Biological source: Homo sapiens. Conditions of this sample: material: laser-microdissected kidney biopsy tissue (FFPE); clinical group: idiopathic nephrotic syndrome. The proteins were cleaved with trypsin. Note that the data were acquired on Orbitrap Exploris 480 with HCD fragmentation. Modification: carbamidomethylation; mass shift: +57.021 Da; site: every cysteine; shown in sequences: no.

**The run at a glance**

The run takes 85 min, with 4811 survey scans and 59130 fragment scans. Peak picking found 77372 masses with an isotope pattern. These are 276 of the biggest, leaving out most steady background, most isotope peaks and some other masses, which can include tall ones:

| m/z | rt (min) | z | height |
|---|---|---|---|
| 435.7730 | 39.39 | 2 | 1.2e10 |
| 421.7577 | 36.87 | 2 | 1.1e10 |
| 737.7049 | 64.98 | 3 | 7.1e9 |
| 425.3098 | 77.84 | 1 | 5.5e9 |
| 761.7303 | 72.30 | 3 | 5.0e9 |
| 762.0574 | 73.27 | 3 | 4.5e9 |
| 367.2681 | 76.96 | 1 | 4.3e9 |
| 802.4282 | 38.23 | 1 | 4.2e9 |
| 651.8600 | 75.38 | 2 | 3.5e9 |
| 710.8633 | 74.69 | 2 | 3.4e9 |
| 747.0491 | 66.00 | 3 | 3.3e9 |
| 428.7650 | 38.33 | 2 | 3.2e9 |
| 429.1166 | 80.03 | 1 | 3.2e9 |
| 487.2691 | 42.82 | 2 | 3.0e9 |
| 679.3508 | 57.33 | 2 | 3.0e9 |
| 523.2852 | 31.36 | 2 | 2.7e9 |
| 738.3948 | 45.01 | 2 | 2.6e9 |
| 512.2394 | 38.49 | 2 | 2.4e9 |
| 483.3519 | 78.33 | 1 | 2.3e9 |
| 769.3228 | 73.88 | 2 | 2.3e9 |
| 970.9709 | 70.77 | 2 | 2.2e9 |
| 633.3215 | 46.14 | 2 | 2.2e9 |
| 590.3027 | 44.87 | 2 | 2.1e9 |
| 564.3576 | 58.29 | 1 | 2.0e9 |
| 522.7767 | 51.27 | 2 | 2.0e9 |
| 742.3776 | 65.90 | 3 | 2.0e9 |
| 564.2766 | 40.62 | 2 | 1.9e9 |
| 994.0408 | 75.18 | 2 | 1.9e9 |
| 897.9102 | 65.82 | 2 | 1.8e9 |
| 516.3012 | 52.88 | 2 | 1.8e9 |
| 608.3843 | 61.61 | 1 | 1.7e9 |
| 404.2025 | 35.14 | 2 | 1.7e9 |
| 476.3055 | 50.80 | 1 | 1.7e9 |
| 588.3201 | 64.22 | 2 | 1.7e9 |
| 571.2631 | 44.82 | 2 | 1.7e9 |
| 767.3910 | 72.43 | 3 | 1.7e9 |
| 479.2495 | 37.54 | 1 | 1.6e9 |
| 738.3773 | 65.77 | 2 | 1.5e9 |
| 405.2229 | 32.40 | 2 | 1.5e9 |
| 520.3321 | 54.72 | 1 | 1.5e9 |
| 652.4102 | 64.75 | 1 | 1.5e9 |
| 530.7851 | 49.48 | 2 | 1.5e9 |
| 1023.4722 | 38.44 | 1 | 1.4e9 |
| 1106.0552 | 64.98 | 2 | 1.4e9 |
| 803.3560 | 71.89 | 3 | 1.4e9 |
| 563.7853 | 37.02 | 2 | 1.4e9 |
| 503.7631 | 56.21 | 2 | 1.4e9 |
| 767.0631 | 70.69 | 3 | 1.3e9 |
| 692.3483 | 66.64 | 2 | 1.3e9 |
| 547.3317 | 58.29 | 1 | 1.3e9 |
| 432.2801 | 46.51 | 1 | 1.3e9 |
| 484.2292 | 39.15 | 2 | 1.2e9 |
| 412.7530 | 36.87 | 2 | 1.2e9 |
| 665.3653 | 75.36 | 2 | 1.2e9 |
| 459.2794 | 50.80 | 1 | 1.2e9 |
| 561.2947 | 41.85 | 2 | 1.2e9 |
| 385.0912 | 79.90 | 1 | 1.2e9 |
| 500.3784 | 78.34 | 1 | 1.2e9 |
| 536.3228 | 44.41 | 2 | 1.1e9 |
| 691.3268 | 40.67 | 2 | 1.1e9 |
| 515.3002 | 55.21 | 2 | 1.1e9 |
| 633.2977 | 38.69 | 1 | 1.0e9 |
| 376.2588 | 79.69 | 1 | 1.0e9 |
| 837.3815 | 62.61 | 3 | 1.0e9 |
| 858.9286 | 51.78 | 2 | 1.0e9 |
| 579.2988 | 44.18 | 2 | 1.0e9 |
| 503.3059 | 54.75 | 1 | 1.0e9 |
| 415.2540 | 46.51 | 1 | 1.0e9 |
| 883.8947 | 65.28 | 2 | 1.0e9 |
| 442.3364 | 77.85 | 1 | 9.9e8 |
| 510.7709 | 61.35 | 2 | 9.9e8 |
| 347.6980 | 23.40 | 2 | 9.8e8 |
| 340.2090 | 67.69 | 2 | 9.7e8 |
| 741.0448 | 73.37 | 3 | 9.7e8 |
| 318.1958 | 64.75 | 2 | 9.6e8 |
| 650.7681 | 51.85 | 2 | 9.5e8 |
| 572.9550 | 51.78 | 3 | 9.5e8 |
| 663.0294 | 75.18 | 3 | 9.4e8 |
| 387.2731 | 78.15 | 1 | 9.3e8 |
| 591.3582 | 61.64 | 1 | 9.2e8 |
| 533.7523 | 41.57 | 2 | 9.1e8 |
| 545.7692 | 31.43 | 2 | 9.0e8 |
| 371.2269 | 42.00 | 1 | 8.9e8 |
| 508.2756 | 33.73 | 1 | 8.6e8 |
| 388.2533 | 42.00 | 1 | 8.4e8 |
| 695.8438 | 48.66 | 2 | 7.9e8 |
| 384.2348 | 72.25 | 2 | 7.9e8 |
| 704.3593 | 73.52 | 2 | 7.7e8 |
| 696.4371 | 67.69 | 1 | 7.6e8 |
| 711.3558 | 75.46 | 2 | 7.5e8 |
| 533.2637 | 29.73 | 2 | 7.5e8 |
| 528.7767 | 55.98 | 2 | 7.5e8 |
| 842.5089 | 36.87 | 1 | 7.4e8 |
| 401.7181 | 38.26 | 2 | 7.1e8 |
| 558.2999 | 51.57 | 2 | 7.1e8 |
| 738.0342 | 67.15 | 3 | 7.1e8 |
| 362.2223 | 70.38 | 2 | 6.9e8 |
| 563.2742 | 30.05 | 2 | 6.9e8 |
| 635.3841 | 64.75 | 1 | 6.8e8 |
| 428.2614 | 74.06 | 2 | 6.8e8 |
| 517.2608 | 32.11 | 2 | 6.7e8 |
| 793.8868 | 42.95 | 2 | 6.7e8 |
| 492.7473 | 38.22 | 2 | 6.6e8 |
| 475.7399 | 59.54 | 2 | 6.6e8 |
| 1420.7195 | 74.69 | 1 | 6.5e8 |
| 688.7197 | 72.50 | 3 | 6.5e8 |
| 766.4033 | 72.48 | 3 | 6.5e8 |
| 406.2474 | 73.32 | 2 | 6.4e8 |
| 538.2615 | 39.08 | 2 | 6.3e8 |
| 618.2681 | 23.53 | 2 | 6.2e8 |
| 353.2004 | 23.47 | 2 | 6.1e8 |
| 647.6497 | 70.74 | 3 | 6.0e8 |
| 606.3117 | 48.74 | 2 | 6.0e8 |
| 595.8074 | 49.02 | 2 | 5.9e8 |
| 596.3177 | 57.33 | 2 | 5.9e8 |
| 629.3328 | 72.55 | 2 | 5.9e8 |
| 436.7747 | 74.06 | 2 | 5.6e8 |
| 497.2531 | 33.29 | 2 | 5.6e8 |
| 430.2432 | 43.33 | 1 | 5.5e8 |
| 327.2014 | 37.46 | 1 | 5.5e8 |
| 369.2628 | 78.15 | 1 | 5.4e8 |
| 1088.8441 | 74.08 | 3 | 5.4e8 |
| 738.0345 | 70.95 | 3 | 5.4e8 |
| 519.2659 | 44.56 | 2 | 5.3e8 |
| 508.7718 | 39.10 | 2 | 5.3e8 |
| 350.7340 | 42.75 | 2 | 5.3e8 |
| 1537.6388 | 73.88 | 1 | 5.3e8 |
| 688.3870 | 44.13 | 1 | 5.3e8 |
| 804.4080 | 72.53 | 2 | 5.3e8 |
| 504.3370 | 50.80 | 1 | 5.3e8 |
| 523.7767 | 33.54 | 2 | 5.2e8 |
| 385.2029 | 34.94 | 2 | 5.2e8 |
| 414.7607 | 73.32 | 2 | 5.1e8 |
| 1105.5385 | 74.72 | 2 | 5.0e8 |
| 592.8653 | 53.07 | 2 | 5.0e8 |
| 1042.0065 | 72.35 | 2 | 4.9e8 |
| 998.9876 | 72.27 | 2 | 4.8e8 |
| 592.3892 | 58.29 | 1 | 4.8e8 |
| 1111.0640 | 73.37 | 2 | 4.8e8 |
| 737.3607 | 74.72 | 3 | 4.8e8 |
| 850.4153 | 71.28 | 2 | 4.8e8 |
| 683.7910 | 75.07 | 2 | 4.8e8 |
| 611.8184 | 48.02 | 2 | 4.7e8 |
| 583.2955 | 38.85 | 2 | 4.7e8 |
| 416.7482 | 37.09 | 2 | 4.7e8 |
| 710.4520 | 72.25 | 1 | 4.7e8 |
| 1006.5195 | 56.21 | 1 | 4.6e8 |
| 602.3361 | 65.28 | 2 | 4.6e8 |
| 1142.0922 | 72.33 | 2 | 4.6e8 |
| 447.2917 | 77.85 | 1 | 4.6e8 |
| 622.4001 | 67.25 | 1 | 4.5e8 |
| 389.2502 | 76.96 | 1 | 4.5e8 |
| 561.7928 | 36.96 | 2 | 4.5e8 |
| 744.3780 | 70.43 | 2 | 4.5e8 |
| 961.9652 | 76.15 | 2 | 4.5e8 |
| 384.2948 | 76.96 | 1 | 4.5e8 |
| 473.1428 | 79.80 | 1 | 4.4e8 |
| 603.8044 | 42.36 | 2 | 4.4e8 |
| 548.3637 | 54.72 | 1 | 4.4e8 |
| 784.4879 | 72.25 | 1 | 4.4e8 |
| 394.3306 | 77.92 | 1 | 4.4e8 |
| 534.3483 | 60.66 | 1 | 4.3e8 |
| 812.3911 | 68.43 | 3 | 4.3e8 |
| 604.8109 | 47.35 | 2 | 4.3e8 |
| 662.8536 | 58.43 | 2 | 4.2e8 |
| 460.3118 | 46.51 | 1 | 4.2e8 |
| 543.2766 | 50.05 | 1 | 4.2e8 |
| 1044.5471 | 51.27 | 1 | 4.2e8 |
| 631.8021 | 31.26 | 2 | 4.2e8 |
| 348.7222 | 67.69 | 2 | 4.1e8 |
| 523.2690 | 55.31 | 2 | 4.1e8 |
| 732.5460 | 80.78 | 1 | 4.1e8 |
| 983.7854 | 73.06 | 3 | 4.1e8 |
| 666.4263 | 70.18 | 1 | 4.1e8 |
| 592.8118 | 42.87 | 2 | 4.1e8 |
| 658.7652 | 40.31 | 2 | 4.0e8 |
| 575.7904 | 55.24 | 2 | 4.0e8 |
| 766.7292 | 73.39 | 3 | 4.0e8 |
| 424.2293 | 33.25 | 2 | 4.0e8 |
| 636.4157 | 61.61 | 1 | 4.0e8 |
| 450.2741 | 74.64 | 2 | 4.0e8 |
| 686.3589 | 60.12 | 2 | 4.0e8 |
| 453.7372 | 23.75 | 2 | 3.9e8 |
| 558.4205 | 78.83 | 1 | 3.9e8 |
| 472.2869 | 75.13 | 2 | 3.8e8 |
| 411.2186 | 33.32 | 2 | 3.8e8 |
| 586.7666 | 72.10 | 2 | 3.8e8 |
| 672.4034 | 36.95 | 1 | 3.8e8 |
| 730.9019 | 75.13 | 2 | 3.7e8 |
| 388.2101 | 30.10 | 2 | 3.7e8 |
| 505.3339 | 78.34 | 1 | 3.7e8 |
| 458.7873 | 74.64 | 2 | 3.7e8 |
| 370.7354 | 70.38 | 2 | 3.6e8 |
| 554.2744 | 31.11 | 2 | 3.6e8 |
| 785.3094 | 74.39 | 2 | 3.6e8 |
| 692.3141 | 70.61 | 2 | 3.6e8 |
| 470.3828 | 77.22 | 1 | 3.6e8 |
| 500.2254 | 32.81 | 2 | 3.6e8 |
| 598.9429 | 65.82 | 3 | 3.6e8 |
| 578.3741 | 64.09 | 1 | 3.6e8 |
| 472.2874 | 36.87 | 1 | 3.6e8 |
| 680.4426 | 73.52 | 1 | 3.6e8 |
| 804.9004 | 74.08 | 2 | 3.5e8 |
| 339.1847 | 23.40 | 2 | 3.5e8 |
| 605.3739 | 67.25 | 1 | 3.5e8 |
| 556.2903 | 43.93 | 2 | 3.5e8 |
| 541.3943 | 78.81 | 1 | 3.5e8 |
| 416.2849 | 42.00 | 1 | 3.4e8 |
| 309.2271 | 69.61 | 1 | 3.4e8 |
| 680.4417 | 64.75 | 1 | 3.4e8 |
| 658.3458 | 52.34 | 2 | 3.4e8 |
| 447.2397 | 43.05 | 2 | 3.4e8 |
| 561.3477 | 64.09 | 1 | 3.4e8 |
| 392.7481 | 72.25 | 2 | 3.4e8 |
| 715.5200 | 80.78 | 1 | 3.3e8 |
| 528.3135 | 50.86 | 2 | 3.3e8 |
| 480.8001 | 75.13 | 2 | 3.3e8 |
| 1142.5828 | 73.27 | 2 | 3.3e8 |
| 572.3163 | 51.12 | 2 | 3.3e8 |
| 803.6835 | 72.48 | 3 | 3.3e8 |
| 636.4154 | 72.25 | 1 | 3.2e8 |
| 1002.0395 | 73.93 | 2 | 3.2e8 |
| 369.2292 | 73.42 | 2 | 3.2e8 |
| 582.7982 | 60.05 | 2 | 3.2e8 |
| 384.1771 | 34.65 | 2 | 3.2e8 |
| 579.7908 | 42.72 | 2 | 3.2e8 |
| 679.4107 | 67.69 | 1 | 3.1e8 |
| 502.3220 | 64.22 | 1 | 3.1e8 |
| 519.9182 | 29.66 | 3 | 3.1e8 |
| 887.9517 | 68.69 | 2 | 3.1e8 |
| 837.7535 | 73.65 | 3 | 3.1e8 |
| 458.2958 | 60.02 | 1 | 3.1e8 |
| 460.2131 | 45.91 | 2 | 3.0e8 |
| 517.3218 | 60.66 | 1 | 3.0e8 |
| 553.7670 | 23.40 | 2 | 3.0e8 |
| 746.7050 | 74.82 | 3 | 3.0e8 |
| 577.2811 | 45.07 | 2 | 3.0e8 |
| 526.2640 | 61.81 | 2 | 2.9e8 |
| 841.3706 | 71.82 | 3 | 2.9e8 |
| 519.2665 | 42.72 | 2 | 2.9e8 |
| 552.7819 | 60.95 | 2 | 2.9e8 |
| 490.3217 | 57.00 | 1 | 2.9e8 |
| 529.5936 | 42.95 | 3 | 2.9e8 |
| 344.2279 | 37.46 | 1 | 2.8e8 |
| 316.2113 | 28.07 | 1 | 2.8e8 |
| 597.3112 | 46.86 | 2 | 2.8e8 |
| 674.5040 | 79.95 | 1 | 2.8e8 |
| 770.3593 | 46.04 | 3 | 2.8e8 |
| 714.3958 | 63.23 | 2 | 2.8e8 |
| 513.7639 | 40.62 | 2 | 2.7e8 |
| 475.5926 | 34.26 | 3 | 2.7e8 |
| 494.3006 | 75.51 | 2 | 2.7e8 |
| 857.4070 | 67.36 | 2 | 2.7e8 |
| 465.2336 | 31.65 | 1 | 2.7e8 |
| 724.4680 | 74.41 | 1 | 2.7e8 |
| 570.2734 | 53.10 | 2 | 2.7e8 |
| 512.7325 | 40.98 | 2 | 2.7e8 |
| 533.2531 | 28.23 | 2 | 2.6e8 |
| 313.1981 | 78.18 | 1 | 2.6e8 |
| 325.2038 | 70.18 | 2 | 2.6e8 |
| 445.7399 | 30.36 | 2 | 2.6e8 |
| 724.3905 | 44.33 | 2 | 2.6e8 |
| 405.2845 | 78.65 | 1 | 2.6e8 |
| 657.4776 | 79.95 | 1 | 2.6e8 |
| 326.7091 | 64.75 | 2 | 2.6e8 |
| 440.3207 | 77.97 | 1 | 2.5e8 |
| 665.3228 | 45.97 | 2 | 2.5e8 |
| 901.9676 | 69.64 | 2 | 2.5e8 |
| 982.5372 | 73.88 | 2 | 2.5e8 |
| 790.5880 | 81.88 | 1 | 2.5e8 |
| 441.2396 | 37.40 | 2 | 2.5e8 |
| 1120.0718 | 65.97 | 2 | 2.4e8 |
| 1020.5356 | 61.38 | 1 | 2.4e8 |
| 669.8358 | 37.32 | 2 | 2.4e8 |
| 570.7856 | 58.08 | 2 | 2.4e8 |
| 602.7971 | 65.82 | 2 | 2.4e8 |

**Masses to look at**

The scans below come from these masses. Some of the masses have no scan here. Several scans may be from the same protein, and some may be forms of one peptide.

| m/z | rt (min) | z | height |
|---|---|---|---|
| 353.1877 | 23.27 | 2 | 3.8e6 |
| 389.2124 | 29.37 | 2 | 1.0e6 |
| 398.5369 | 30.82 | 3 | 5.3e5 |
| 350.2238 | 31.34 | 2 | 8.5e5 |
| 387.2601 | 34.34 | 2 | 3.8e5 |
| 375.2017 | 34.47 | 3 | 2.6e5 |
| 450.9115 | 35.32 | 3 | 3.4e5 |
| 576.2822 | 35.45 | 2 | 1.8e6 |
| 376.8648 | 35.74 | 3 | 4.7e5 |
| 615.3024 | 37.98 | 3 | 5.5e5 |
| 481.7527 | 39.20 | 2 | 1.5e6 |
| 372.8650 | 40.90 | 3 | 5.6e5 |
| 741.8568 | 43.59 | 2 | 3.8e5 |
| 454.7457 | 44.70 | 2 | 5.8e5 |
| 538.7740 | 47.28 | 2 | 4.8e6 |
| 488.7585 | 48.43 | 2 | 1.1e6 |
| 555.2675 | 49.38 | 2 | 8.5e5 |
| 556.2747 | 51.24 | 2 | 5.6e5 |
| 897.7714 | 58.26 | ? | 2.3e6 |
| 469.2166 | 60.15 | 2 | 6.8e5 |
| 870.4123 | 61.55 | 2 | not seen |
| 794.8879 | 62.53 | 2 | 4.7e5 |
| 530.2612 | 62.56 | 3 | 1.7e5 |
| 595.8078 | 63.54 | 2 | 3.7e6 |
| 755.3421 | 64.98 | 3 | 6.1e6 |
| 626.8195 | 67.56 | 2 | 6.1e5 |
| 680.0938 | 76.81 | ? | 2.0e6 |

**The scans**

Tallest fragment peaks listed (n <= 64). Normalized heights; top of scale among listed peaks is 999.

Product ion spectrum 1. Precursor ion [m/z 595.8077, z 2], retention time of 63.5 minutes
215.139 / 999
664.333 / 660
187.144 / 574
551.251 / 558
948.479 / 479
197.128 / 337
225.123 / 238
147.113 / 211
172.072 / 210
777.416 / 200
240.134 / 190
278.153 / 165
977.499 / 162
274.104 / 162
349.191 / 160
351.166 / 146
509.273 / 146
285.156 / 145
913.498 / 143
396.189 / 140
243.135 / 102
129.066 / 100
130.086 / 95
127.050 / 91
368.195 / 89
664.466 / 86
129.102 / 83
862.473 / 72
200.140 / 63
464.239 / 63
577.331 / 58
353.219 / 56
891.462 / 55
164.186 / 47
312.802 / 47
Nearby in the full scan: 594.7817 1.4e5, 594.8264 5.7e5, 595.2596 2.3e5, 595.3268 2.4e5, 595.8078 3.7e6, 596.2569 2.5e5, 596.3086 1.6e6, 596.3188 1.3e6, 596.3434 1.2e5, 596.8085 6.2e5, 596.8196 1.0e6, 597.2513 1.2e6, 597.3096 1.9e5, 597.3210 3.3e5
Assignments: 147.113 is y1 +K, 278.153 is y2 +M, 349.191 is y3 +A, 551.251 is y5 +SD, 664.333 is y6 +I, 777.416 is y7 +I, 891.462 is y8 +N, 948.479 is y9 +G, 243.135 is b2 +EI, 129.102 is y1-18, 130.086 is y1-17, 225.123 is b2-18, 396.189 is b4-18, 509.273 is b5-18, 215.139 is a2, 172.072 is int(GN), 274.104 is int(SDA), 285.156 is int(IGN)
Shortlist: {"EIGNIISDAMK": "very high, 99%"}
Protein: 60 kDa heat shock protein, mitochondrial (HSPD1, P10809)

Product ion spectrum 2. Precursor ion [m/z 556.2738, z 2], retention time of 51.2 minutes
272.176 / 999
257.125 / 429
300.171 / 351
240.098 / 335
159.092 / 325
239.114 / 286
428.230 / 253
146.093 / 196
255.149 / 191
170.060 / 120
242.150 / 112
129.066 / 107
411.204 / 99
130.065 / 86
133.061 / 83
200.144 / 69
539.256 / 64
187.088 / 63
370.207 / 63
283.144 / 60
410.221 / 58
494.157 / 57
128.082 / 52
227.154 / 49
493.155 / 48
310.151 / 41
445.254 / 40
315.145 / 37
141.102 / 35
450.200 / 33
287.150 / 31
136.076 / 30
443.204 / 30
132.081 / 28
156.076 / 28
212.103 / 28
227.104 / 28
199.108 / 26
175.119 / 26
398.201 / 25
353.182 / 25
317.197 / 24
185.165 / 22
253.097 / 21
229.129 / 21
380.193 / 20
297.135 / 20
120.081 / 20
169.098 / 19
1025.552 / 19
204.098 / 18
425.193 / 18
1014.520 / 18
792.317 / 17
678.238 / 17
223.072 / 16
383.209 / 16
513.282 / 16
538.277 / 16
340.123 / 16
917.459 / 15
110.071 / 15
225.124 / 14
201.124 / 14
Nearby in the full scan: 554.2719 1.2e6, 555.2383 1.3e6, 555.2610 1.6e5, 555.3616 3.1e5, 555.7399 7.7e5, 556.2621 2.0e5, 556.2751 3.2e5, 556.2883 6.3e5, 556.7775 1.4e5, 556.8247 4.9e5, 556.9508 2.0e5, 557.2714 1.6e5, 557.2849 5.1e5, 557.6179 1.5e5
Assignments: 156.076 is y1 +H, 310.151 is y3 +PG, 411.204 is y4 +T, 450.200 is y8^2+, 185.165 is a2, 110.071 is immonium H, 120.081 is immonium F
Shortlist: {"VLPEFDTPGH": "low, 40%"}
Protein: Beta-hexosaminidase subunit beta (HEXB, P07686), if the peptide is right

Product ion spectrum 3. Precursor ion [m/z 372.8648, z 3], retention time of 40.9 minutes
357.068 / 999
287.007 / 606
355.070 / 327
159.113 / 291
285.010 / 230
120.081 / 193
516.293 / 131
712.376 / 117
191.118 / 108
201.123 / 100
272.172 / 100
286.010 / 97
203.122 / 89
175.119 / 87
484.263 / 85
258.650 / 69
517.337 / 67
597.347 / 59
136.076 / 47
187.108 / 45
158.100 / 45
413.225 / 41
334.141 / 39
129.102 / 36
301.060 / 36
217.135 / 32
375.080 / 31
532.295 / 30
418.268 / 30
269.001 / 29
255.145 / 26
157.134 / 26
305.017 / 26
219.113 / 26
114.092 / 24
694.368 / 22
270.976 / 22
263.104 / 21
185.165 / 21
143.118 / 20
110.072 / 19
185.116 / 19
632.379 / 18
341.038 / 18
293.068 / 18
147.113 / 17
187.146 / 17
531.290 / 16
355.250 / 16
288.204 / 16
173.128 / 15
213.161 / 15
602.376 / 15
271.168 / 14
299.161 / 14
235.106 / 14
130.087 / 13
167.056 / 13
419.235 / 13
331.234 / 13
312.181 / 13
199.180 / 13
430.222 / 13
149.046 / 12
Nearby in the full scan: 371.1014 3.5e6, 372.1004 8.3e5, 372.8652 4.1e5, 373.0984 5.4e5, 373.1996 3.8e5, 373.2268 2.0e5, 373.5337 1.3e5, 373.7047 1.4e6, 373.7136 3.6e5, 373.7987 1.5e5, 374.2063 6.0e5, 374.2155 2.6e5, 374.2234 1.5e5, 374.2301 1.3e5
Assignments: 175.119 is y1 +R, 312.181 is y2 +H, 413.225 is y3 +T, 484.263 is y4 +A, 597.347 is y5 +L, 712.376 is y6 +D, 430.222 is y7^2+ +F, 187.108 is b2 +SV, 694.368 is y6-18, 159.113 is a2, 334.141 is int(AFD), 110.072 is immonium H, 120.081 is immonium F
Shortlist: {"SVAFDLATHR": "very high, 99%"}
Protein: Methylmalonyl-CoA mutase, mitochondrial (MMUT, P22033)

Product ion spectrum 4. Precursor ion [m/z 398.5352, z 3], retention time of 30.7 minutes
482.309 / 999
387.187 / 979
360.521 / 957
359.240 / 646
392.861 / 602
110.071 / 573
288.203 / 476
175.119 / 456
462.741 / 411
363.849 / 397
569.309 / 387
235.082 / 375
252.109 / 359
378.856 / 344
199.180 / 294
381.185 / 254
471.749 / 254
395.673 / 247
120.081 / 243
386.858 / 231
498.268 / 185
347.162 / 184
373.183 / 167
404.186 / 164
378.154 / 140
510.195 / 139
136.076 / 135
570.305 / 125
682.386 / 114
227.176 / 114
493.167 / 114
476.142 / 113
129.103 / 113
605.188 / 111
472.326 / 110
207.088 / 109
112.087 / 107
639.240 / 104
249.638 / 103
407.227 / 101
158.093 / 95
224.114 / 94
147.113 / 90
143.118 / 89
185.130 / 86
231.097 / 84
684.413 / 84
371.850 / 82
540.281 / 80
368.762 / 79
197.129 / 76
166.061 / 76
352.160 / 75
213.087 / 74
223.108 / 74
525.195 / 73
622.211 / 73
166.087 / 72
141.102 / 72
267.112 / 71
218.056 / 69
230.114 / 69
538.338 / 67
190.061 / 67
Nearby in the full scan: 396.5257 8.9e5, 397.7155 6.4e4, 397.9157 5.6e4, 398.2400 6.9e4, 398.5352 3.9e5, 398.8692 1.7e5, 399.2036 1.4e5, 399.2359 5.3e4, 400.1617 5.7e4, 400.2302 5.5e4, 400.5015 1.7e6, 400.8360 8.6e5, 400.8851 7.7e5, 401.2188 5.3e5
Assignments: 175.119 is y1 +R, 288.203 is y2 +L, 407.227 is y7^2+, 471.749 is y8^2+ +E, 540.281 is y9^2+ +H, 360.521 is y9^3+, 252.109 is b2 +NH, 510.195 is b4 +EE, 639.240 is b5 +E, 158.093 is y1-17, 538.338 is y5-17, 462.741 is y8-18^2+, 235.082 is b2-17, 493.167 is b4-17, 622.211 is b5-17, 224.114 is a2, 392.861 is parent-17^3+, 525.195 is int(HEEE), 110.071 is immonium H, 112.087 is immonium R-17
Shortlist: {"NHEEEVS[Dehydrated]VLR": "high, 85%"}
Protein: Keratin, type I cuticular Ha6 (KRT36, O76013) (or a close relative), a common contaminant

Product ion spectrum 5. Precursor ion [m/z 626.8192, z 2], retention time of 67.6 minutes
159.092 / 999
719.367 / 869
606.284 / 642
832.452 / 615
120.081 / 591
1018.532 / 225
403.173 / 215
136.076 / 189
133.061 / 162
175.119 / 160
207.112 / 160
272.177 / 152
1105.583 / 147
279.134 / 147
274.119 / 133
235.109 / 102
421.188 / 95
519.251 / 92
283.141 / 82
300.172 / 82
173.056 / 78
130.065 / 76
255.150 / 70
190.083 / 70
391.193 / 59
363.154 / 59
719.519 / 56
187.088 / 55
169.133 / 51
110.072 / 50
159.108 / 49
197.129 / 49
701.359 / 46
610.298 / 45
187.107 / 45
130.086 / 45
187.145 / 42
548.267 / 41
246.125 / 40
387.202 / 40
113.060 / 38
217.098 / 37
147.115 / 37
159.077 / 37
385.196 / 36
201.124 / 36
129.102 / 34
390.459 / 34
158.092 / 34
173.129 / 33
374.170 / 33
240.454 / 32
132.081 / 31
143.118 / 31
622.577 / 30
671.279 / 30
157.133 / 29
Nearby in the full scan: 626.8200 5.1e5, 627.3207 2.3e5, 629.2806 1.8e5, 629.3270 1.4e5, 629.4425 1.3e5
Assignments: 175.119 is y1 +R, 391.193 is y3 +SE, 519.251 is y4 +Q, 606.284 is y5 +S, 719.367 is y6 +L, 832.452 is y7 +L, 1018.532 is y8 +W, 235.109 is b2 +FS, 421.188 is b3 +W, 158.092 is y1-17, 374.170 is y3-17, 701.359 is y6-18, 217.098 is b2-18, 403.173 is b3-18, 207.112 is a2, 173.129 is int(LS-28), 201.124 is int(LS), 246.125 is int(SW-28), 272.177 is int(WL-28), 274.119 is int(SW), 300.172 is int(WL), 387.202 is int(SWL), 120.081 is immonium F, 159.092 is immonium W
Shortlist: {"FSWLLSQSER": "very high, 99%"}
Protein: Protein FAM151A (FAM151A, Q8WW52)

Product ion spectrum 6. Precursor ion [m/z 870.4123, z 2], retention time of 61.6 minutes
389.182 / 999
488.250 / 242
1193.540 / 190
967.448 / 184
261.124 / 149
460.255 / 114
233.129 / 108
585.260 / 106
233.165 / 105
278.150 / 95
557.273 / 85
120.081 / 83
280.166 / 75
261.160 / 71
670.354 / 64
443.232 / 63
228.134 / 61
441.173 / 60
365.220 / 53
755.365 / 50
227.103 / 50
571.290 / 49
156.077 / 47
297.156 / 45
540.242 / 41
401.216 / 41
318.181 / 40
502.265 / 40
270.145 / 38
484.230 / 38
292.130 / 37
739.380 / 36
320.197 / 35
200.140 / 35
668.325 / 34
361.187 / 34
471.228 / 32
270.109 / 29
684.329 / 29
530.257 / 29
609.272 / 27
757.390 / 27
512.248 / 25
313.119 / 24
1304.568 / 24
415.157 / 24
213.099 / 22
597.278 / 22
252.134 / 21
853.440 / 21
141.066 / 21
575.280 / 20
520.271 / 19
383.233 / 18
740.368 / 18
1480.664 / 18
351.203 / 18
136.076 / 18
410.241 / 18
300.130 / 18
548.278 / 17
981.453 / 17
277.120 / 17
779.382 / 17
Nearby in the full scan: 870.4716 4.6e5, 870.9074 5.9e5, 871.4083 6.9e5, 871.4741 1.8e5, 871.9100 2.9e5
Assignments: none made
Shortlist: no reliable match

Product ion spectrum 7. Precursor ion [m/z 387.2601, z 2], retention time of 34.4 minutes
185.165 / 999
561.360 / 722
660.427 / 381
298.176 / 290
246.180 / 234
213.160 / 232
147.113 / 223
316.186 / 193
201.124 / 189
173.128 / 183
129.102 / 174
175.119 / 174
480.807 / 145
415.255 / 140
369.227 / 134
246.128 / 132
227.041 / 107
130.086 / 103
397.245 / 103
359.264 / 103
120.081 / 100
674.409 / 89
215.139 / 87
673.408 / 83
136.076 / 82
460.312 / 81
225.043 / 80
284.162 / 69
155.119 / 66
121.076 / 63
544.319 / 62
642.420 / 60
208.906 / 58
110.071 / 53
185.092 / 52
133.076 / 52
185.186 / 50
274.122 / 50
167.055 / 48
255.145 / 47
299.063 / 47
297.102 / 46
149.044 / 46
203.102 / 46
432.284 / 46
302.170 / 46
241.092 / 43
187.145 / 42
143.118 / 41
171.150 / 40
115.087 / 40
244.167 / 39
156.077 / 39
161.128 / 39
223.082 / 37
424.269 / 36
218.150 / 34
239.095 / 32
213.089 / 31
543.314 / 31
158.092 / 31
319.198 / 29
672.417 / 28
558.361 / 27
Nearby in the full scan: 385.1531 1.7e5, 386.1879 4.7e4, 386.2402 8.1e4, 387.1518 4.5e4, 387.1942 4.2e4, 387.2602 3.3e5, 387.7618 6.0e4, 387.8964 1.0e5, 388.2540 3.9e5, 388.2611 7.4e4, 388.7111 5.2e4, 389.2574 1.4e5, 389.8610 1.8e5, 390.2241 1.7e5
Assignments: 147.113 is y1 +K, 246.180 is y2 +V, 359.264 is y3 +L, 460.312 is y4 +T, 561.360 is y5 +T, 660.427 is y6 +V, 213.160 is b2 +IV, 415.255 is b4 +TT, 129.102 is y1-18, 130.086 is y1-17, 642.420 is y6-18, 397.245 is b4-18, 185.165 is a2, 173.128 is int(VT-28), 185.092 is int(TT-18), 187.145 is int(TL-28), 201.124 is int(VT), 203.102 is int(TT), 215.139 is int(TL), 284.162 is int(VTT-18), 298.176 is int(TTL-18), 302.170 is int(VTT), 316.186 is int(TTL)
Shortlist: {"IVTTLVK": "very high, 99%"}
Protein: Prenylcysteine oxidase 1 (PCYOX1, Q9UHG3)

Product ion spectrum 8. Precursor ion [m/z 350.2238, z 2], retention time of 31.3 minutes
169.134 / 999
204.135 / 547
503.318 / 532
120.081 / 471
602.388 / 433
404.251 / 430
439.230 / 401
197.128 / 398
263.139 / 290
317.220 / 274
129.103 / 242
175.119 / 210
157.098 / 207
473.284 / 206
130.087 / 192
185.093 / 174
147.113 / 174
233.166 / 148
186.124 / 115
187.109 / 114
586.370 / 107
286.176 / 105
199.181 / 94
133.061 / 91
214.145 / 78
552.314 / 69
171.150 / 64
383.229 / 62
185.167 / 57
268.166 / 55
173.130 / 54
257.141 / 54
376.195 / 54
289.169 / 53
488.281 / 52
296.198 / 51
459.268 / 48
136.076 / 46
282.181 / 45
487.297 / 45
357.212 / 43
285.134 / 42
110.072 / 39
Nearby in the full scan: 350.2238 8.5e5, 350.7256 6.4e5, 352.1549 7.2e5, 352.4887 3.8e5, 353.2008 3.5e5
Assignments: 147.113 is y1 +K, 204.135 is y2 +G, 317.220 is y3 +L, 404.251 is y4 +S, 503.318 is y5 +V, 602.388 is y6 +V, 197.128 is b2 +PV, 296.198 is b3 +V, 383.229 is b4 +S, 129.103 is y1-18, 130.087 is y1-17, 186.124 is y2-18, 187.109 is y2-17, 169.134 is a2, 268.166 is int(VVS-18), 286.176 is int(VVS), 357.212 is int(VSLG)
Shortlist: {"PVVSLGK": "very high, 99%"}
Protein: Enoyl-CoA hydratase domain-containing protein 3, mitochondrial (ECHDC3, Q96DC8)

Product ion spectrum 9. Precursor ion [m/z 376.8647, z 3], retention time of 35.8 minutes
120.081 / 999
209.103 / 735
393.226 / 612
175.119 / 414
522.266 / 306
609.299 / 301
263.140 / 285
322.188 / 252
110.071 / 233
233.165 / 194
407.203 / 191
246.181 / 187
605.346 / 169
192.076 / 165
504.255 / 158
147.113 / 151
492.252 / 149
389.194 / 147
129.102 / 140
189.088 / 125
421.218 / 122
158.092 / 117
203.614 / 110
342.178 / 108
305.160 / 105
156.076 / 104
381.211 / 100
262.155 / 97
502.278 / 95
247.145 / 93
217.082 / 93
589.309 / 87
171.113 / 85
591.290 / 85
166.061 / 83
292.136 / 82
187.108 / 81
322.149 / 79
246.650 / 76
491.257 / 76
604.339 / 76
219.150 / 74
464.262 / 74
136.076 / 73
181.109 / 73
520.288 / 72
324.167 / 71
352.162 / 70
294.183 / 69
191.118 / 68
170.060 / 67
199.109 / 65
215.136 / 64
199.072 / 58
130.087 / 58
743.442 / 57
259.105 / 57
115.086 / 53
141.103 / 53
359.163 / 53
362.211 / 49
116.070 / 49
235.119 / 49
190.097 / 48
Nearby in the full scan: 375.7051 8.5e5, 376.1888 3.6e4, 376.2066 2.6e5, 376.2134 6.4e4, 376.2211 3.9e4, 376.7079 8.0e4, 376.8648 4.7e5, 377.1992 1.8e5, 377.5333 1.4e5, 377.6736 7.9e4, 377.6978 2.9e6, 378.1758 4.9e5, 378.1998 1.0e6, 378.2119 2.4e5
Assignments: 175.119 is y1 +R, 322.188 is y2 +F, 393.226 is y3 +A, 522.266 is y4 +E, 609.299 is y5 +S, 209.103 is b2 +AH, 407.203 is b4 +PT, 520.288 is b5 +L, 158.092 is y1-17, 305.160 is y2-17, 504.255 is y4-18, 591.290 is y5-18, 389.194 is b4-18, 502.278 is b5-18, 589.309 is b6-18, 181.109 is a2, 171.113 is int(PT-28), 189.088 is int(SE-28), 199.072 is int(SE-18), 199.109 is int(PT), 217.082 is int(SE), 235.119 is int(HP), 110.071 is immonium H, 120.081 is immonium F
Shortlist: {"AHPTLSEAFR": "very high, 99%"}
Protein: Dihydrolipoyl dehydrogenase, mitochondrial (DLD, P09622)

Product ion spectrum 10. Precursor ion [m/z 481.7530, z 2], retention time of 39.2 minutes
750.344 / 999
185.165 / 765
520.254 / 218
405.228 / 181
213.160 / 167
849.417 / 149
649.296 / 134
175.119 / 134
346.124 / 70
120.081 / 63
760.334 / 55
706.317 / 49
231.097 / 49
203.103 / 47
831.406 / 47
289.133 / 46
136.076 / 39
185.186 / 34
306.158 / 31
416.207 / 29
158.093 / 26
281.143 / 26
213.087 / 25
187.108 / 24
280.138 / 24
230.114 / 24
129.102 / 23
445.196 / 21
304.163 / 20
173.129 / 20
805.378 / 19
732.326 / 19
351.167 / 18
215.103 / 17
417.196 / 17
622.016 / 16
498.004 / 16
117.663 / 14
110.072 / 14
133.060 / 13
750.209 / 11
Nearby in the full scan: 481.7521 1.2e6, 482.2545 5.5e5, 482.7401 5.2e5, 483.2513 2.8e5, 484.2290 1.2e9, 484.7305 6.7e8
Assignments: 175.119 is y1 +R, 306.158 is y2 +M, 405.228 is y3 +V, 520.254 is y4 +D, 649.296 is y5 +E, 750.344 is y6 +T, 849.417 is y7 +V, 213.160 is b2 +LV, 158.093 is y1-17, 289.133 is y2-17, 831.406 is y7-18, 416.207 is y7-18^2+, 185.165 is a2, 187.108 is int(DV-28), 203.103 is int(TE-28), 213.087 is int(TE-18), 215.103 is int(DV), 231.097 is int(TE), 346.124 is int(TED), 445.196 is int(VTED)
Shortlist: {"LVTEDVMR": "very high, 99%"}
Protein: Glucose-6-phosphate isomerase (GPI, P06744)

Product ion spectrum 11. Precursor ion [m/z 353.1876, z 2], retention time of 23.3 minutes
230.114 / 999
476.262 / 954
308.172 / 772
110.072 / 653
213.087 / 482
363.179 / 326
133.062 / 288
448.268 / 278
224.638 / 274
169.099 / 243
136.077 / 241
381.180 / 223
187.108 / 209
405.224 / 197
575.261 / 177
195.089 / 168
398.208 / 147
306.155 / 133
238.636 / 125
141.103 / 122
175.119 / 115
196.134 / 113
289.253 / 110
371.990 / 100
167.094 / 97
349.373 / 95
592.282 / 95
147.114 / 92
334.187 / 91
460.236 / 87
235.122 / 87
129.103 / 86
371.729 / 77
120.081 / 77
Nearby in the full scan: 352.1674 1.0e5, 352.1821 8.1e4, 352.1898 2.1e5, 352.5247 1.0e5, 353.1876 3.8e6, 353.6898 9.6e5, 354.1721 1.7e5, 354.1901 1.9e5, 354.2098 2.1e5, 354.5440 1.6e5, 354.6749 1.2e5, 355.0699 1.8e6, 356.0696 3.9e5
Assignments: 133.062 is y1 +N, 230.114 is y2 +P, 398.208 is y4 +PA, 592.282 is y6 +GH, 308.172 is b3 +IGH, 405.224 is b4 +P, 476.262 is b5 +A, 238.636 is b5^2+, 213.087 is y2-17, 381.180 is y4-17, 575.261 is y6-17, 448.268 is a5, 141.103 is int(PA-28), 167.094 is int(GH-28), 169.099 is int(PA), 195.089 is int(GH), 235.122 is int(HP), 306.155 is int(HPA), 363.179 is int(GHPA), 110.072 is immonium H
Shortlist: {"IGHPAPN": "high, 95%"}
Protein: Peroxiredoxin-1 (PRDX1, Q06830)

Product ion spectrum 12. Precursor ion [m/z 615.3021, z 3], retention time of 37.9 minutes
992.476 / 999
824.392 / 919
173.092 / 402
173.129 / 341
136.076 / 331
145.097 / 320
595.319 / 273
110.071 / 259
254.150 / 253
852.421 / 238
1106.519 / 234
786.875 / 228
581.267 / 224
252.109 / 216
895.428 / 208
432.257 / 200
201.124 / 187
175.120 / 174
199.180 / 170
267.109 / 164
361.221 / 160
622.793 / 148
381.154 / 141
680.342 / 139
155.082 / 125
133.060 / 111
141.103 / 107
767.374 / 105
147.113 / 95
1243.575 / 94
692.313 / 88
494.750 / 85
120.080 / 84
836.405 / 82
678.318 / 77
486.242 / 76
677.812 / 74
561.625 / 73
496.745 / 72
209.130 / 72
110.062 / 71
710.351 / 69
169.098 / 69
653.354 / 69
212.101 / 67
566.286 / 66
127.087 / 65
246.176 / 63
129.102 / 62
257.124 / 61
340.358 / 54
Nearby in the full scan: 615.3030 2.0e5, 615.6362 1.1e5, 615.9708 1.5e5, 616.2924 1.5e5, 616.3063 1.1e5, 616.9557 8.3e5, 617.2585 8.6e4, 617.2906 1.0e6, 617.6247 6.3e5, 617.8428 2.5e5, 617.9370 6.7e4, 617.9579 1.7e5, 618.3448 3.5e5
Assignments: 175.120 is y1 +R, 361.221 is y3 +SV, 432.257 is y4 +A, 595.319 is y5 +Y, 710.351 is y6 +D, 767.374 is y7 +G, 824.392 is y8 +G, 895.428 is y9 +A, 992.476 is y10 +P, 496.745 is y10^2+, 1106.519 is y11 +N, 1243.575 is y12 +H, 786.875 is y15^2+ +TVE, 836.405 is y16^2+ +V, 173.092 is b2 +AT, 852.421 is b8, 677.812 is y13-18^2+, 155.082 is b2-18, 254.150 is b3-18, 145.097 is a2, 141.103 is int(PA-28), 169.098 is int(PA), 173.129 is int(TV-28), 201.124 is int(TV), 212.101 is int(NP), 252.109 is int(HN), 267.109 is int(EH), 381.154 is int(EHN), 110.071 is immonium H, 136.076 is immonium Y, 678.318 is y13-18^2+ M+1
Shortlist: {"ATVTVEHNPAGGDYASVR": "very high, 99%"}
Protein: Protein FAM151A (FAM151A, Q8WW52)

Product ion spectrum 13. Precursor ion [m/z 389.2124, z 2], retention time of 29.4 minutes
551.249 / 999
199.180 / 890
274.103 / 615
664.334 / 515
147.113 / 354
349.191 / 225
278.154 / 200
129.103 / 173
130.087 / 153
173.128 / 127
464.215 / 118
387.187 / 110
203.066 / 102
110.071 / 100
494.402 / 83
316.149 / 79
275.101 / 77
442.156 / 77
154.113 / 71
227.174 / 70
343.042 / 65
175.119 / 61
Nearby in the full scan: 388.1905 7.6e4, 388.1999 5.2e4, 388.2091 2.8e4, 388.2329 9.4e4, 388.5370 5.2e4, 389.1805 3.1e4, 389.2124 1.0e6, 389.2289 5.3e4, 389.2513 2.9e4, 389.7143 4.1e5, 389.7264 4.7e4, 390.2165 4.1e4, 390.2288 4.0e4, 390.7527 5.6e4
Against scan 1, the neutral mass is about 413.19 Da lighter. Shared peaks include that scan's y1, y2, y3, y5 and y6.
Assignments: 147.113 is y1 +K, 278.154 is y2 +M, 349.191 is y3 +A, 464.215 is y4 +D, 551.249 is y5 +S, 664.334 is y6 +I, 227.174 is b2 +II, 129.103 is y1-18, 130.087 is y1-17, 199.180 is a2, 203.066 is int(SD), 274.103 is int(SDA), 316.149 is int(ISD), 387.187 is int(ISDA)
Shortlist: {"IISDAMK": "very high, 99%"}
Protein: 60 kDa heat shock protein, mitochondrial (HSPD1, P10809)

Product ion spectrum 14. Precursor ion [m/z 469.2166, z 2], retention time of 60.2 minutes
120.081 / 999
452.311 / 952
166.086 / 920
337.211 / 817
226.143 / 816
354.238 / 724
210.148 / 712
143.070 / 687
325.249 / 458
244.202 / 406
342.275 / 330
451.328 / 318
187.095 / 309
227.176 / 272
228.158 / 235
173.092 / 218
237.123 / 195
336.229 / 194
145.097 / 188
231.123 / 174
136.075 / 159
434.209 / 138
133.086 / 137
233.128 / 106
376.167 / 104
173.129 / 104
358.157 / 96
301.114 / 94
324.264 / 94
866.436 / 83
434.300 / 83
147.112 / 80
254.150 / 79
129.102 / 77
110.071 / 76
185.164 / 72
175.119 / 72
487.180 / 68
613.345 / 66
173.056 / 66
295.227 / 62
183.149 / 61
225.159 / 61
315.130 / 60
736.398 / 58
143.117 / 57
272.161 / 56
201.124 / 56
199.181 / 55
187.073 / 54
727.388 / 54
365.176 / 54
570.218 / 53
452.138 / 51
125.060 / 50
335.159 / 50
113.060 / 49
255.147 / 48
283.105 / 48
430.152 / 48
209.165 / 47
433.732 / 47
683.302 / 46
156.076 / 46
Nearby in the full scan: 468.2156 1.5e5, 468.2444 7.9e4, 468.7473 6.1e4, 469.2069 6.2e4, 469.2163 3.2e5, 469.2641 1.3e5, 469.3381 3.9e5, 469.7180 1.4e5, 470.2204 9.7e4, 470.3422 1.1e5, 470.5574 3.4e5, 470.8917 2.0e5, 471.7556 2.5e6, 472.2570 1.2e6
Assignments: 166.086 is y1 +F, 237.123 is y2 +A, 173.056 is b2 +DG, 301.114 is b3 +Q, 430.152 is b4 +E, 487.180 is b5 +G, 283.105 is b3-18, 683.302 is b7-18, 120.081 is immonium F
Shortlist: {"DGQEGITAF": "high, 85%"}
Protein: Enoyl-CoA hydratase domain-containing protein 3, mitochondrial (ECHDC3, Q96DC8)

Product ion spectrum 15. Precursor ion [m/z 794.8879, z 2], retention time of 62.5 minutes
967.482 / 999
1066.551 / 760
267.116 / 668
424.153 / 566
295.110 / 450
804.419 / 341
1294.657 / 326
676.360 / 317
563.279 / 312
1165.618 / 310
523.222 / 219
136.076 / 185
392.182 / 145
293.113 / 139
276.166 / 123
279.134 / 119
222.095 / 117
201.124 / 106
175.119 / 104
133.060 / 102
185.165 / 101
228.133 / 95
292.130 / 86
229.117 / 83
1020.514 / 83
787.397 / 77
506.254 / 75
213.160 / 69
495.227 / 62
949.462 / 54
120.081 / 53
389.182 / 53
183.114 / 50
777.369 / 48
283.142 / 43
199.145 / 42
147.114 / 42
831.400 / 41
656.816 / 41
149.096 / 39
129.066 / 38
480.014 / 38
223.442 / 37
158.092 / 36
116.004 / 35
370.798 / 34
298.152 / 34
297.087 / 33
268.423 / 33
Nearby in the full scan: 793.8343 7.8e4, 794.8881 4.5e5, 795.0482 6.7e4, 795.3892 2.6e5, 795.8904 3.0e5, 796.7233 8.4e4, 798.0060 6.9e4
Assignments: 175.119 is y1 +R, 276.166 is y2 +T, 506.254 is y4 +TE, 563.279 is y5 +G, 676.360 is y6 +I, 804.419 is y7 +Q, 967.482 is y8 +Y, 1066.551 is y9 +V, 1165.618 is y10 +V, 1294.657 is y11 +E, 295.110 is b2 +MY, 424.153 is b3 +E, 523.222 is b4 +V, 158.092 is y1-17, 787.397 is y7-17, 267.116 is a2, 495.227 is a4, 199.145 is int(VV), 201.124 is int(EV-28), 229.117 is int(EV), 292.130 is int(YQ), 293.113 is int(YE), 392.182 is int(YEV), 136.076 is immonium Y
Shortlist: {"MYEVVYQIGTETR": "very high, 99%"}
Protein: Prenylcysteine oxidase 1 (PCYOX1, Q9UHG3)

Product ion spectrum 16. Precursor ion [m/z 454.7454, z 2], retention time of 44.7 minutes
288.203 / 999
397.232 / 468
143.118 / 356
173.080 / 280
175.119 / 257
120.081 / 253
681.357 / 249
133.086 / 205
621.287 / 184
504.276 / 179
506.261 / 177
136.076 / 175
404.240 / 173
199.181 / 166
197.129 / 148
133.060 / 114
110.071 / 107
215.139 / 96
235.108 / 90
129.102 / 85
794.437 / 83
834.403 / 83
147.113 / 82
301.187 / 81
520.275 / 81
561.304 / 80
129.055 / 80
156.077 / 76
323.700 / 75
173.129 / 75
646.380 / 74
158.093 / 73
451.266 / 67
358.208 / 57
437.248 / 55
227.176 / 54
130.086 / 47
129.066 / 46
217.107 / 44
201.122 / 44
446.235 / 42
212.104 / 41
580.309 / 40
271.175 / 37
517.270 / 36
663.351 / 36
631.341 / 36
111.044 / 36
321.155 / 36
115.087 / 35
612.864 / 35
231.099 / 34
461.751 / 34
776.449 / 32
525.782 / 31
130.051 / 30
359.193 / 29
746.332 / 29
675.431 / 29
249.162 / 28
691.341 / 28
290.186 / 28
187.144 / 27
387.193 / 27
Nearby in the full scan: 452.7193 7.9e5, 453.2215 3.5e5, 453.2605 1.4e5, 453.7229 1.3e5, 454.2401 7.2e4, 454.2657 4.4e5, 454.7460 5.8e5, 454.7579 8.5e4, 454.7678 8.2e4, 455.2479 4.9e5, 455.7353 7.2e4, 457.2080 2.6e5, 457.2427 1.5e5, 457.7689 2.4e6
Assignments: 175.119 is y1 +R, 288.203 is y2 +L, 504.276 is y4 +TD, 506.261 is b4, 621.287 is b5 +D, 158.093 is y1-17, 271.175 is y2-17, 446.235 is parent-17^2+, 120.081 is immonium F
Shortlist: {"EFKTDLR": "high, 90%"}
Protein: Histone H3-7 (H3-7, Q5TEC6)

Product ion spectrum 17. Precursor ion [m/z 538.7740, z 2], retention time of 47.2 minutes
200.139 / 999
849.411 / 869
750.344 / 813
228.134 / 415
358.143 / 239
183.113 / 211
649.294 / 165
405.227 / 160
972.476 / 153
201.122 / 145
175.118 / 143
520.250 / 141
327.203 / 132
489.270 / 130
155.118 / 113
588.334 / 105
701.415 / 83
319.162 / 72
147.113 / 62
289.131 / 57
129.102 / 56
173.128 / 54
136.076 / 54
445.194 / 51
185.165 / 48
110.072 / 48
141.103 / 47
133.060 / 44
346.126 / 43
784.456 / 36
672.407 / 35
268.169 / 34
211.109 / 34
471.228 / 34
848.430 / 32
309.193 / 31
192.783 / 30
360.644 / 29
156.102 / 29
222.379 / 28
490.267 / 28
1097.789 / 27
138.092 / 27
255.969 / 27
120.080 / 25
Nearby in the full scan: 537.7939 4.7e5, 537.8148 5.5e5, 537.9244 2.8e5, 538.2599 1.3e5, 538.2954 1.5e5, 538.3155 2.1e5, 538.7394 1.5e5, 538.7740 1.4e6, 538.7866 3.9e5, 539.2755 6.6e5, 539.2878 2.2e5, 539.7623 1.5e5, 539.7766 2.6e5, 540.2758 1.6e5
Compared with scan 10, the neutral mass is about 114.04 Da heavier. Shared peaks include that scan's y1, y3, y4, y5, y6 and y7. Moved by the same mass: that scan's b2 to 327.203 (b3 here).
Assignments: 175.118 is y1 +R, 405.227 is y3 +VM, 520.250 is y4 +D, 649.294 is y5 +E, 750.344 is y6 +T, 849.411 is y7 +V, 228.134 is b2 +NL, 327.203 is b3 +V, 289.131 is y2-17, 211.109 is b2-17, 309.193 is b3-18, 200.139 is a2, 173.128 is int(VT-28), 183.113 is int(VT-18), 201.122 is int(VT), 346.126 is int(TED), 445.194 is int(VTED)
Shortlist: {"NLVTEDVMR": "very high, 99%"}
Protein: Glucose-6-phosphate isomerase (GPI, P06744)

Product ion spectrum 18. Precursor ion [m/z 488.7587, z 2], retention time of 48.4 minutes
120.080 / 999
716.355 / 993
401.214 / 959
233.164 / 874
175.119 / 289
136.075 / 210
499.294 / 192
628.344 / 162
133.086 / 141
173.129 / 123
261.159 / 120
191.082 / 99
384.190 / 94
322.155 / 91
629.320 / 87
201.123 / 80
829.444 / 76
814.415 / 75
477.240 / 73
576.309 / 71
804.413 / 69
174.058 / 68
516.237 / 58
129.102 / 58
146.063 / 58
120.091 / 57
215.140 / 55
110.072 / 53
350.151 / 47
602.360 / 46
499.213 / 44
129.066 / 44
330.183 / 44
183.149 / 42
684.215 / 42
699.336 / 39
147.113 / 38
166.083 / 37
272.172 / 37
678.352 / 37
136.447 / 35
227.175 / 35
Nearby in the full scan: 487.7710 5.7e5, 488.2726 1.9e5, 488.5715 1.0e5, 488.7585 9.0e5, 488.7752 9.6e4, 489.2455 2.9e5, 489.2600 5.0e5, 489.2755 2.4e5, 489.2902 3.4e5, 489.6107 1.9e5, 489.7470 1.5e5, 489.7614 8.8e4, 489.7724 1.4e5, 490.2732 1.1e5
Assignments: 175.119 is y1 +R, 401.214 is y3 +PE, 516.237 is y4 +D, 629.320 is y5 +I, 716.355 is y6 +S, 829.444 is y7 +I, 261.159 is b2 +FI, 576.309 is b5 +SID, 384.190 is y3-17, 499.213 is y4-17, 699.336 is y6-17, 330.183 is b3-18, 233.164 is a2, 173.129 is int(IS-28), 201.123 is int(IS), 120.080 is immonium F
Shortlist: {"FISIDPER": "very high, 99%"}
Protein: Protein SCO1 homolog, mitochondrial (SCO1, O75880)

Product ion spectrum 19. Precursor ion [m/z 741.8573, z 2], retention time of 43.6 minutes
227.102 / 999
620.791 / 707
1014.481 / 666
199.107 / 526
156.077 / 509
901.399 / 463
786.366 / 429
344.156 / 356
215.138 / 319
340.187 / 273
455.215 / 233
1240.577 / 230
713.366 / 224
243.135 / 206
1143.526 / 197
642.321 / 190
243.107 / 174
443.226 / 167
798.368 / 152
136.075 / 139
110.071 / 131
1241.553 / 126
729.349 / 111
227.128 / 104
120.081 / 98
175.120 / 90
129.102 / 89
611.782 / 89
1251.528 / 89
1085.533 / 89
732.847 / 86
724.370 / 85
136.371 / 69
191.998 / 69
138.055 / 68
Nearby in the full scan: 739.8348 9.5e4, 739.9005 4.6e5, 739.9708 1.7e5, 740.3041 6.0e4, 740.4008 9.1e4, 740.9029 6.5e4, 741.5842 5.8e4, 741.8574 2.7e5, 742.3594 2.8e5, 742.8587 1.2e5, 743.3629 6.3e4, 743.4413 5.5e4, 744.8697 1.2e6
Assignments: 156.077 is y1 +H, 243.107 is y2 +S, 344.156 is y3 +T, 443.226 is y4 +V, 642.321 is y6 +AQ, 729.349 is y7 +S, 786.366 is y8 +G, 901.399 is y9 +D, 1014.481 is y10 +L, 1143.526 is y11 +E, 1240.577 is y12 +P, 620.791 is y12^2+, 243.135 is b2 +IE, 340.187 is b3 +P, 611.782 is y12-18^2+, 215.138 is a2, 732.847 is parent-18^2+, 199.107 is int(EP-28), 227.102 is int(EP), 455.215 is int(PELD), 110.071 is immonium H
Shortlist: {"IEPELDGSAQVTSH": "very high, 99%"}
Protein: Glucose-6-phosphate isomerase (GPI, P06744)

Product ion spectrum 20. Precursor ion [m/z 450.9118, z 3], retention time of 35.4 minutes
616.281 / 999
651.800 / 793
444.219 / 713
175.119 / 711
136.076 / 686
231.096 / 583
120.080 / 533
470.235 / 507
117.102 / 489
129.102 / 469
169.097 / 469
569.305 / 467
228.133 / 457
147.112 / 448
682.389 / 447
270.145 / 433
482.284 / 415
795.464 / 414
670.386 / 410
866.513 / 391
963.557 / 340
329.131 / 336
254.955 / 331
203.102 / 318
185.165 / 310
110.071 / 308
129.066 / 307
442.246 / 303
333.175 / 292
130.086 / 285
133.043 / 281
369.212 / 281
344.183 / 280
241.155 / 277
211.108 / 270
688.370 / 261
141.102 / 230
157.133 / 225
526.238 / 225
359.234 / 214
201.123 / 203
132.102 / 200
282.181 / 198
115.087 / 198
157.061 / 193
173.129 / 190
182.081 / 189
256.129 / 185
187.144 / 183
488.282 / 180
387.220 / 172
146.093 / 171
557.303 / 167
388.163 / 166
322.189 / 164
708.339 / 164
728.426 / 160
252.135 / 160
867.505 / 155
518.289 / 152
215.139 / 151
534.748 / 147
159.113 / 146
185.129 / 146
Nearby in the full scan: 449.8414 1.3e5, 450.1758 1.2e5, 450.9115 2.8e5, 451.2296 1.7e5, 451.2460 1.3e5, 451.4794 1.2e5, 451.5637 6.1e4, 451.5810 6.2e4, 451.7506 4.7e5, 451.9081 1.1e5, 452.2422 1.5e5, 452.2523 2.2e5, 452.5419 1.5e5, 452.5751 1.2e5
Assignments: 147.112 is y1 +K, 333.175 is y3 +GE, 470.235 is y4 +H, 569.305 is y5 +V, 682.389 is y6 +I, 795.464 is y7 +L, 866.513 is y8 +A, 963.557 is y9 +P, 482.284 is y9^2+, 228.133 is b2 +VQ, 388.163 is b3 +C, 129.102 is y1-18, 130.086 is y1-17, 211.108 is b2-17, 282.181 is int(PAL), 110.071 is immonium H, 133.043 is immonium C(cam)
Shortlist: {"VQCPALIVHGEK": "very high, 99%"}
Protein: Serine hydrolase BPHL (BPHL, Q86WA6)

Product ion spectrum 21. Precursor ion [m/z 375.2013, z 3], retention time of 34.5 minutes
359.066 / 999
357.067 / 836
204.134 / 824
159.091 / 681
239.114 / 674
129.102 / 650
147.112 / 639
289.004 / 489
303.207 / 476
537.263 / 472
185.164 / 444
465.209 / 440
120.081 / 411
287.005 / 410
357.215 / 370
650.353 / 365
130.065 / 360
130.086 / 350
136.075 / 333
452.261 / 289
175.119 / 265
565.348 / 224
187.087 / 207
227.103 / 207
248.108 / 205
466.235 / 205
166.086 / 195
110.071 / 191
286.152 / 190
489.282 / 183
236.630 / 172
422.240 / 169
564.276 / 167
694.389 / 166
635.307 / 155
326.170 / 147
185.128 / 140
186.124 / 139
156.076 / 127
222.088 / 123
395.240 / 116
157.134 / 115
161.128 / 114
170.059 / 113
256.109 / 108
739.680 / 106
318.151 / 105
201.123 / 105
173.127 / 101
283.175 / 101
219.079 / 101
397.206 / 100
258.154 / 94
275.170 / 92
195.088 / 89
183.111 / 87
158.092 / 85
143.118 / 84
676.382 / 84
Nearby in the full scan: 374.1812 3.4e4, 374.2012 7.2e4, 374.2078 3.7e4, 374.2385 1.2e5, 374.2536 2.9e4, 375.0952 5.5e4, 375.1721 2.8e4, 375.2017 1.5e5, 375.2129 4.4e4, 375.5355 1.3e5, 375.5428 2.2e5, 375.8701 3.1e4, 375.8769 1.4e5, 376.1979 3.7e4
Assignments: 147.112 is y1 +K, 204.134 is y2 +G, 489.282 is y4 +WV, 239.114 is b2 +TH, 465.209 is b4 +PE, 564.276 is b5 +V, 635.307 is b6 +A, 129.102 is y1-18, 130.086 is y1-17, 186.124 is y2-18, 236.630 is y4-17^2+, 326.170 is int(PEV), 397.206 is int(PEVA), 110.071 is immonium H, 159.091 is immonium W
Shortlist: {"THPEVAWVGK": "very high, 99%"}
Protein: Dihydrolipoyl dehydrogenase, mitochondrial (DLD, P09622)

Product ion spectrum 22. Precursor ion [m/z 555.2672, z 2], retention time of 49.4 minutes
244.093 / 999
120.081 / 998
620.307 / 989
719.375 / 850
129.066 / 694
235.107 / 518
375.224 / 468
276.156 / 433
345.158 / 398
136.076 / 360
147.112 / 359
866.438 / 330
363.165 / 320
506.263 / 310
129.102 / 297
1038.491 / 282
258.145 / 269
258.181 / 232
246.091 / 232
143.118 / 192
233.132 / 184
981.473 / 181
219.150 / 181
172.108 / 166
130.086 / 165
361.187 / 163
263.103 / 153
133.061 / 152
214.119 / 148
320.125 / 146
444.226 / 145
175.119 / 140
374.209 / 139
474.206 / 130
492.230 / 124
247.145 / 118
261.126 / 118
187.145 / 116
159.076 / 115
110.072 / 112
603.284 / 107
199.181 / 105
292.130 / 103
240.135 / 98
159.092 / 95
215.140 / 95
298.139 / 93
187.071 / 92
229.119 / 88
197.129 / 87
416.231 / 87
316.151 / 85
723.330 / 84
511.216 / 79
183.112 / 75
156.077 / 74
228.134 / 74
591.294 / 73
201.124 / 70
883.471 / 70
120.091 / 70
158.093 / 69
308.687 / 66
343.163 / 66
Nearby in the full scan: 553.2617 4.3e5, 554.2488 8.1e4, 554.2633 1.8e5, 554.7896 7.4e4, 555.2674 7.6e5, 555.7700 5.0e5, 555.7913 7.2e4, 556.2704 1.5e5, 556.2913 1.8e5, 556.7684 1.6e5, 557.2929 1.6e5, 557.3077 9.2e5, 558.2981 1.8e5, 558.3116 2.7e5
Assignments: 147.112 is y1 +K, 276.156 is y2 +E, 375.224 is y3 +V, 506.263 is y4 +M, 620.307 is y5 +N, 719.375 is y6 +V, 866.438 is y7 +F, 981.473 is y8 +D, 1038.491 is y9 +G, 129.066 is b2 +AG, 244.093 is b3 +D, 129.102 is y1-18, 130.086 is y1-17, 258.145 is y2-18, 603.284 is y5-17, 201.124 is int(VE-28), 214.119 is int(VN), 219.150 is int(FV-28), 229.119 is int(VE), 235.107 is int(DF-28), 246.091 is int(NM), 247.145 is int(FV), 263.103 is int(DF), 320.125 is int(GDF), 345.158 is int(VNM), 361.187 is int(FVN), 444.226 is int(VNMV), 492.230 is int(FVNM), 120.081 is immonium F
Shortlist: {"AGDFVNMVEK": "very high, 99%"}
Protein: 60 kDa heat shock protein, mitochondrial (HSPD1, P10809)

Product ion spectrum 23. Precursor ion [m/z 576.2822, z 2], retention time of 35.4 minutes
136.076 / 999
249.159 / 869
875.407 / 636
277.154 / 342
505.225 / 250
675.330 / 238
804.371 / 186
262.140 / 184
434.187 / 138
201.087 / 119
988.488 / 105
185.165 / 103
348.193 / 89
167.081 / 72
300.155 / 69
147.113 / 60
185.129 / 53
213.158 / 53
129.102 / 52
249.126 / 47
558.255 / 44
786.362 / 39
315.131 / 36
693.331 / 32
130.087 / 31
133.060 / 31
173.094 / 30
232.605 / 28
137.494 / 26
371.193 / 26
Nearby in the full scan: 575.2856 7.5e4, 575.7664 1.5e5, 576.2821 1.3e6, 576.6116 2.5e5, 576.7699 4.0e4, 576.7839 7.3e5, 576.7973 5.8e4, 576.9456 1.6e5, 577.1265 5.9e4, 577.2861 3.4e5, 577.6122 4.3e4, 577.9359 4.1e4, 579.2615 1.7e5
Assignments: 147.113 is y1 +K, 262.140 is y2 +D, 434.187 is y4 +GD, 505.225 is y5 +A, 675.330 is y7 +VA, 804.371 is y8 +E, 875.407 is y9 +A, 988.488 is y10 +L, 277.154 is b2 +YL, 348.193 is b3 +A, 129.102 is y1-18, 130.087 is y1-17, 558.255 is y6-18, 786.362 is y8-18, 249.159 is a2, 173.094 is int(AE-28), 185.129 is int(LA), 201.087 is int(AE), 300.155 is int(AEV), 315.131 is int(AAGD), 371.193 is int(AEVA), 136.076 is immonium Y
Shortlist: {"YLAEVAAGDDK": "very high, 99%"}
Protein: 14-3-3 protein zeta/delta (YWHAZ, P63104)

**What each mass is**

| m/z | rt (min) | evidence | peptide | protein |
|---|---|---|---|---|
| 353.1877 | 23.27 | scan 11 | IGHPAPN | PRDX1 |
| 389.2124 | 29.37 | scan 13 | IISDAMK | HSPD1 |
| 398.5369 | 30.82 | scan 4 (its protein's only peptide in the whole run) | NHEEEVS[Dehydrated]VLR | KRT36 (or a close relative), a contaminant (rests on one peptide) |
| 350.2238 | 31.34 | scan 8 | PVVSLGK | ECHDC3 |
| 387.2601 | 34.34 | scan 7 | IVTTLVK | PCYOX1 |
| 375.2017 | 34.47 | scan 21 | THPEVAWVGK | DLD |
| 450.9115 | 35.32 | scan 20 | VQCPALIVHGEK | BPHL |
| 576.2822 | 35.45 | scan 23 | YLAEVAAGDDK | YWHAZ |
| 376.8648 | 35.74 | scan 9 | AHPTLSEAFR | DLD |
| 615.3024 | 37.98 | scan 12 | ATVTVEHNPAGGDYASVR | FAM151A |
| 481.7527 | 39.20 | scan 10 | LVTEDVMR | GPI |
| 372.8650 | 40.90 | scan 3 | SVAFDLATHR | MMUT |
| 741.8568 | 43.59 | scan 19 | IEPELDGSAQVTSH | GPI |
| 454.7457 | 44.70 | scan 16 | EFKTDLR | H3-7 |
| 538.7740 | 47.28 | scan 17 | NLVTEDVMR | GPI |
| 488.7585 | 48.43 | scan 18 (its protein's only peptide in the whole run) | FISIDPER | SCO1 (rests on one peptide) |
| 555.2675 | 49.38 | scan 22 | AGDFVNMVEK | HSPD1 |
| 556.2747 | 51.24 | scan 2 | VLPEFDTPGH (only a guess) | HEXB, if the peptide is right |
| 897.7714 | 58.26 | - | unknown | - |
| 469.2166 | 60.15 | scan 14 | DGQEGITAF | ECHDC3 |
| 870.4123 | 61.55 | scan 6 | unknown | - |
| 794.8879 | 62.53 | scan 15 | MYEVVYQIGTETR | PCYOX1 |
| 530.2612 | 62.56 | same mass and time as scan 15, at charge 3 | MYEVVYQIGTETR | PCYOX1 |
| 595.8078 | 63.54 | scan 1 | EIGNIISDAMK | HSPD1 |
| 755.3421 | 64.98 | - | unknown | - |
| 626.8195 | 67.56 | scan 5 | FSWLLSQSER | FAM151A |
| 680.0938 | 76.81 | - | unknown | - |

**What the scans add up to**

- Scans 1, 13 and 22: 3 peptides of 60 kDa heat shock protein, mitochondrial (HSPD1, P10809). These scans cover residues 181-191 and 507-516 of its 573 residues.
- Scans 5 and 12: 2 peptides of Protein FAM151A (FAM151A, Q8WW52). These scans cover residues 258-267 and 535-552 of its 585 residues.
- Scans 7 and 15: 2 peptides of Prenylcysteine oxidase 1 (PCYOX1, Q9UHG3). These scans cover residues 292-304 and 343-349 of its 505 residues.
- Scans 8 and 14: 2 peptides of Enoyl-CoA hydratase domain-containing protein 3, mitochondrial (ECHDC3, Q96DC8). These scans cover residues 246-252 and 282-290 of its 303 residues.
- Scans 9 and 21: 2 peptides of Dihydrolipoyl dehydrogenase, mitochondrial (DLD, P09622). These scans cover residues 395-404 and 486-495 of its 509 residues.
- Scans 10, 17 and 19: 3 peptides of Glucose-6-phosphate isomerase (GPI, P06744). These scans cover residues 58-66 and 525-538 of its 558 residues.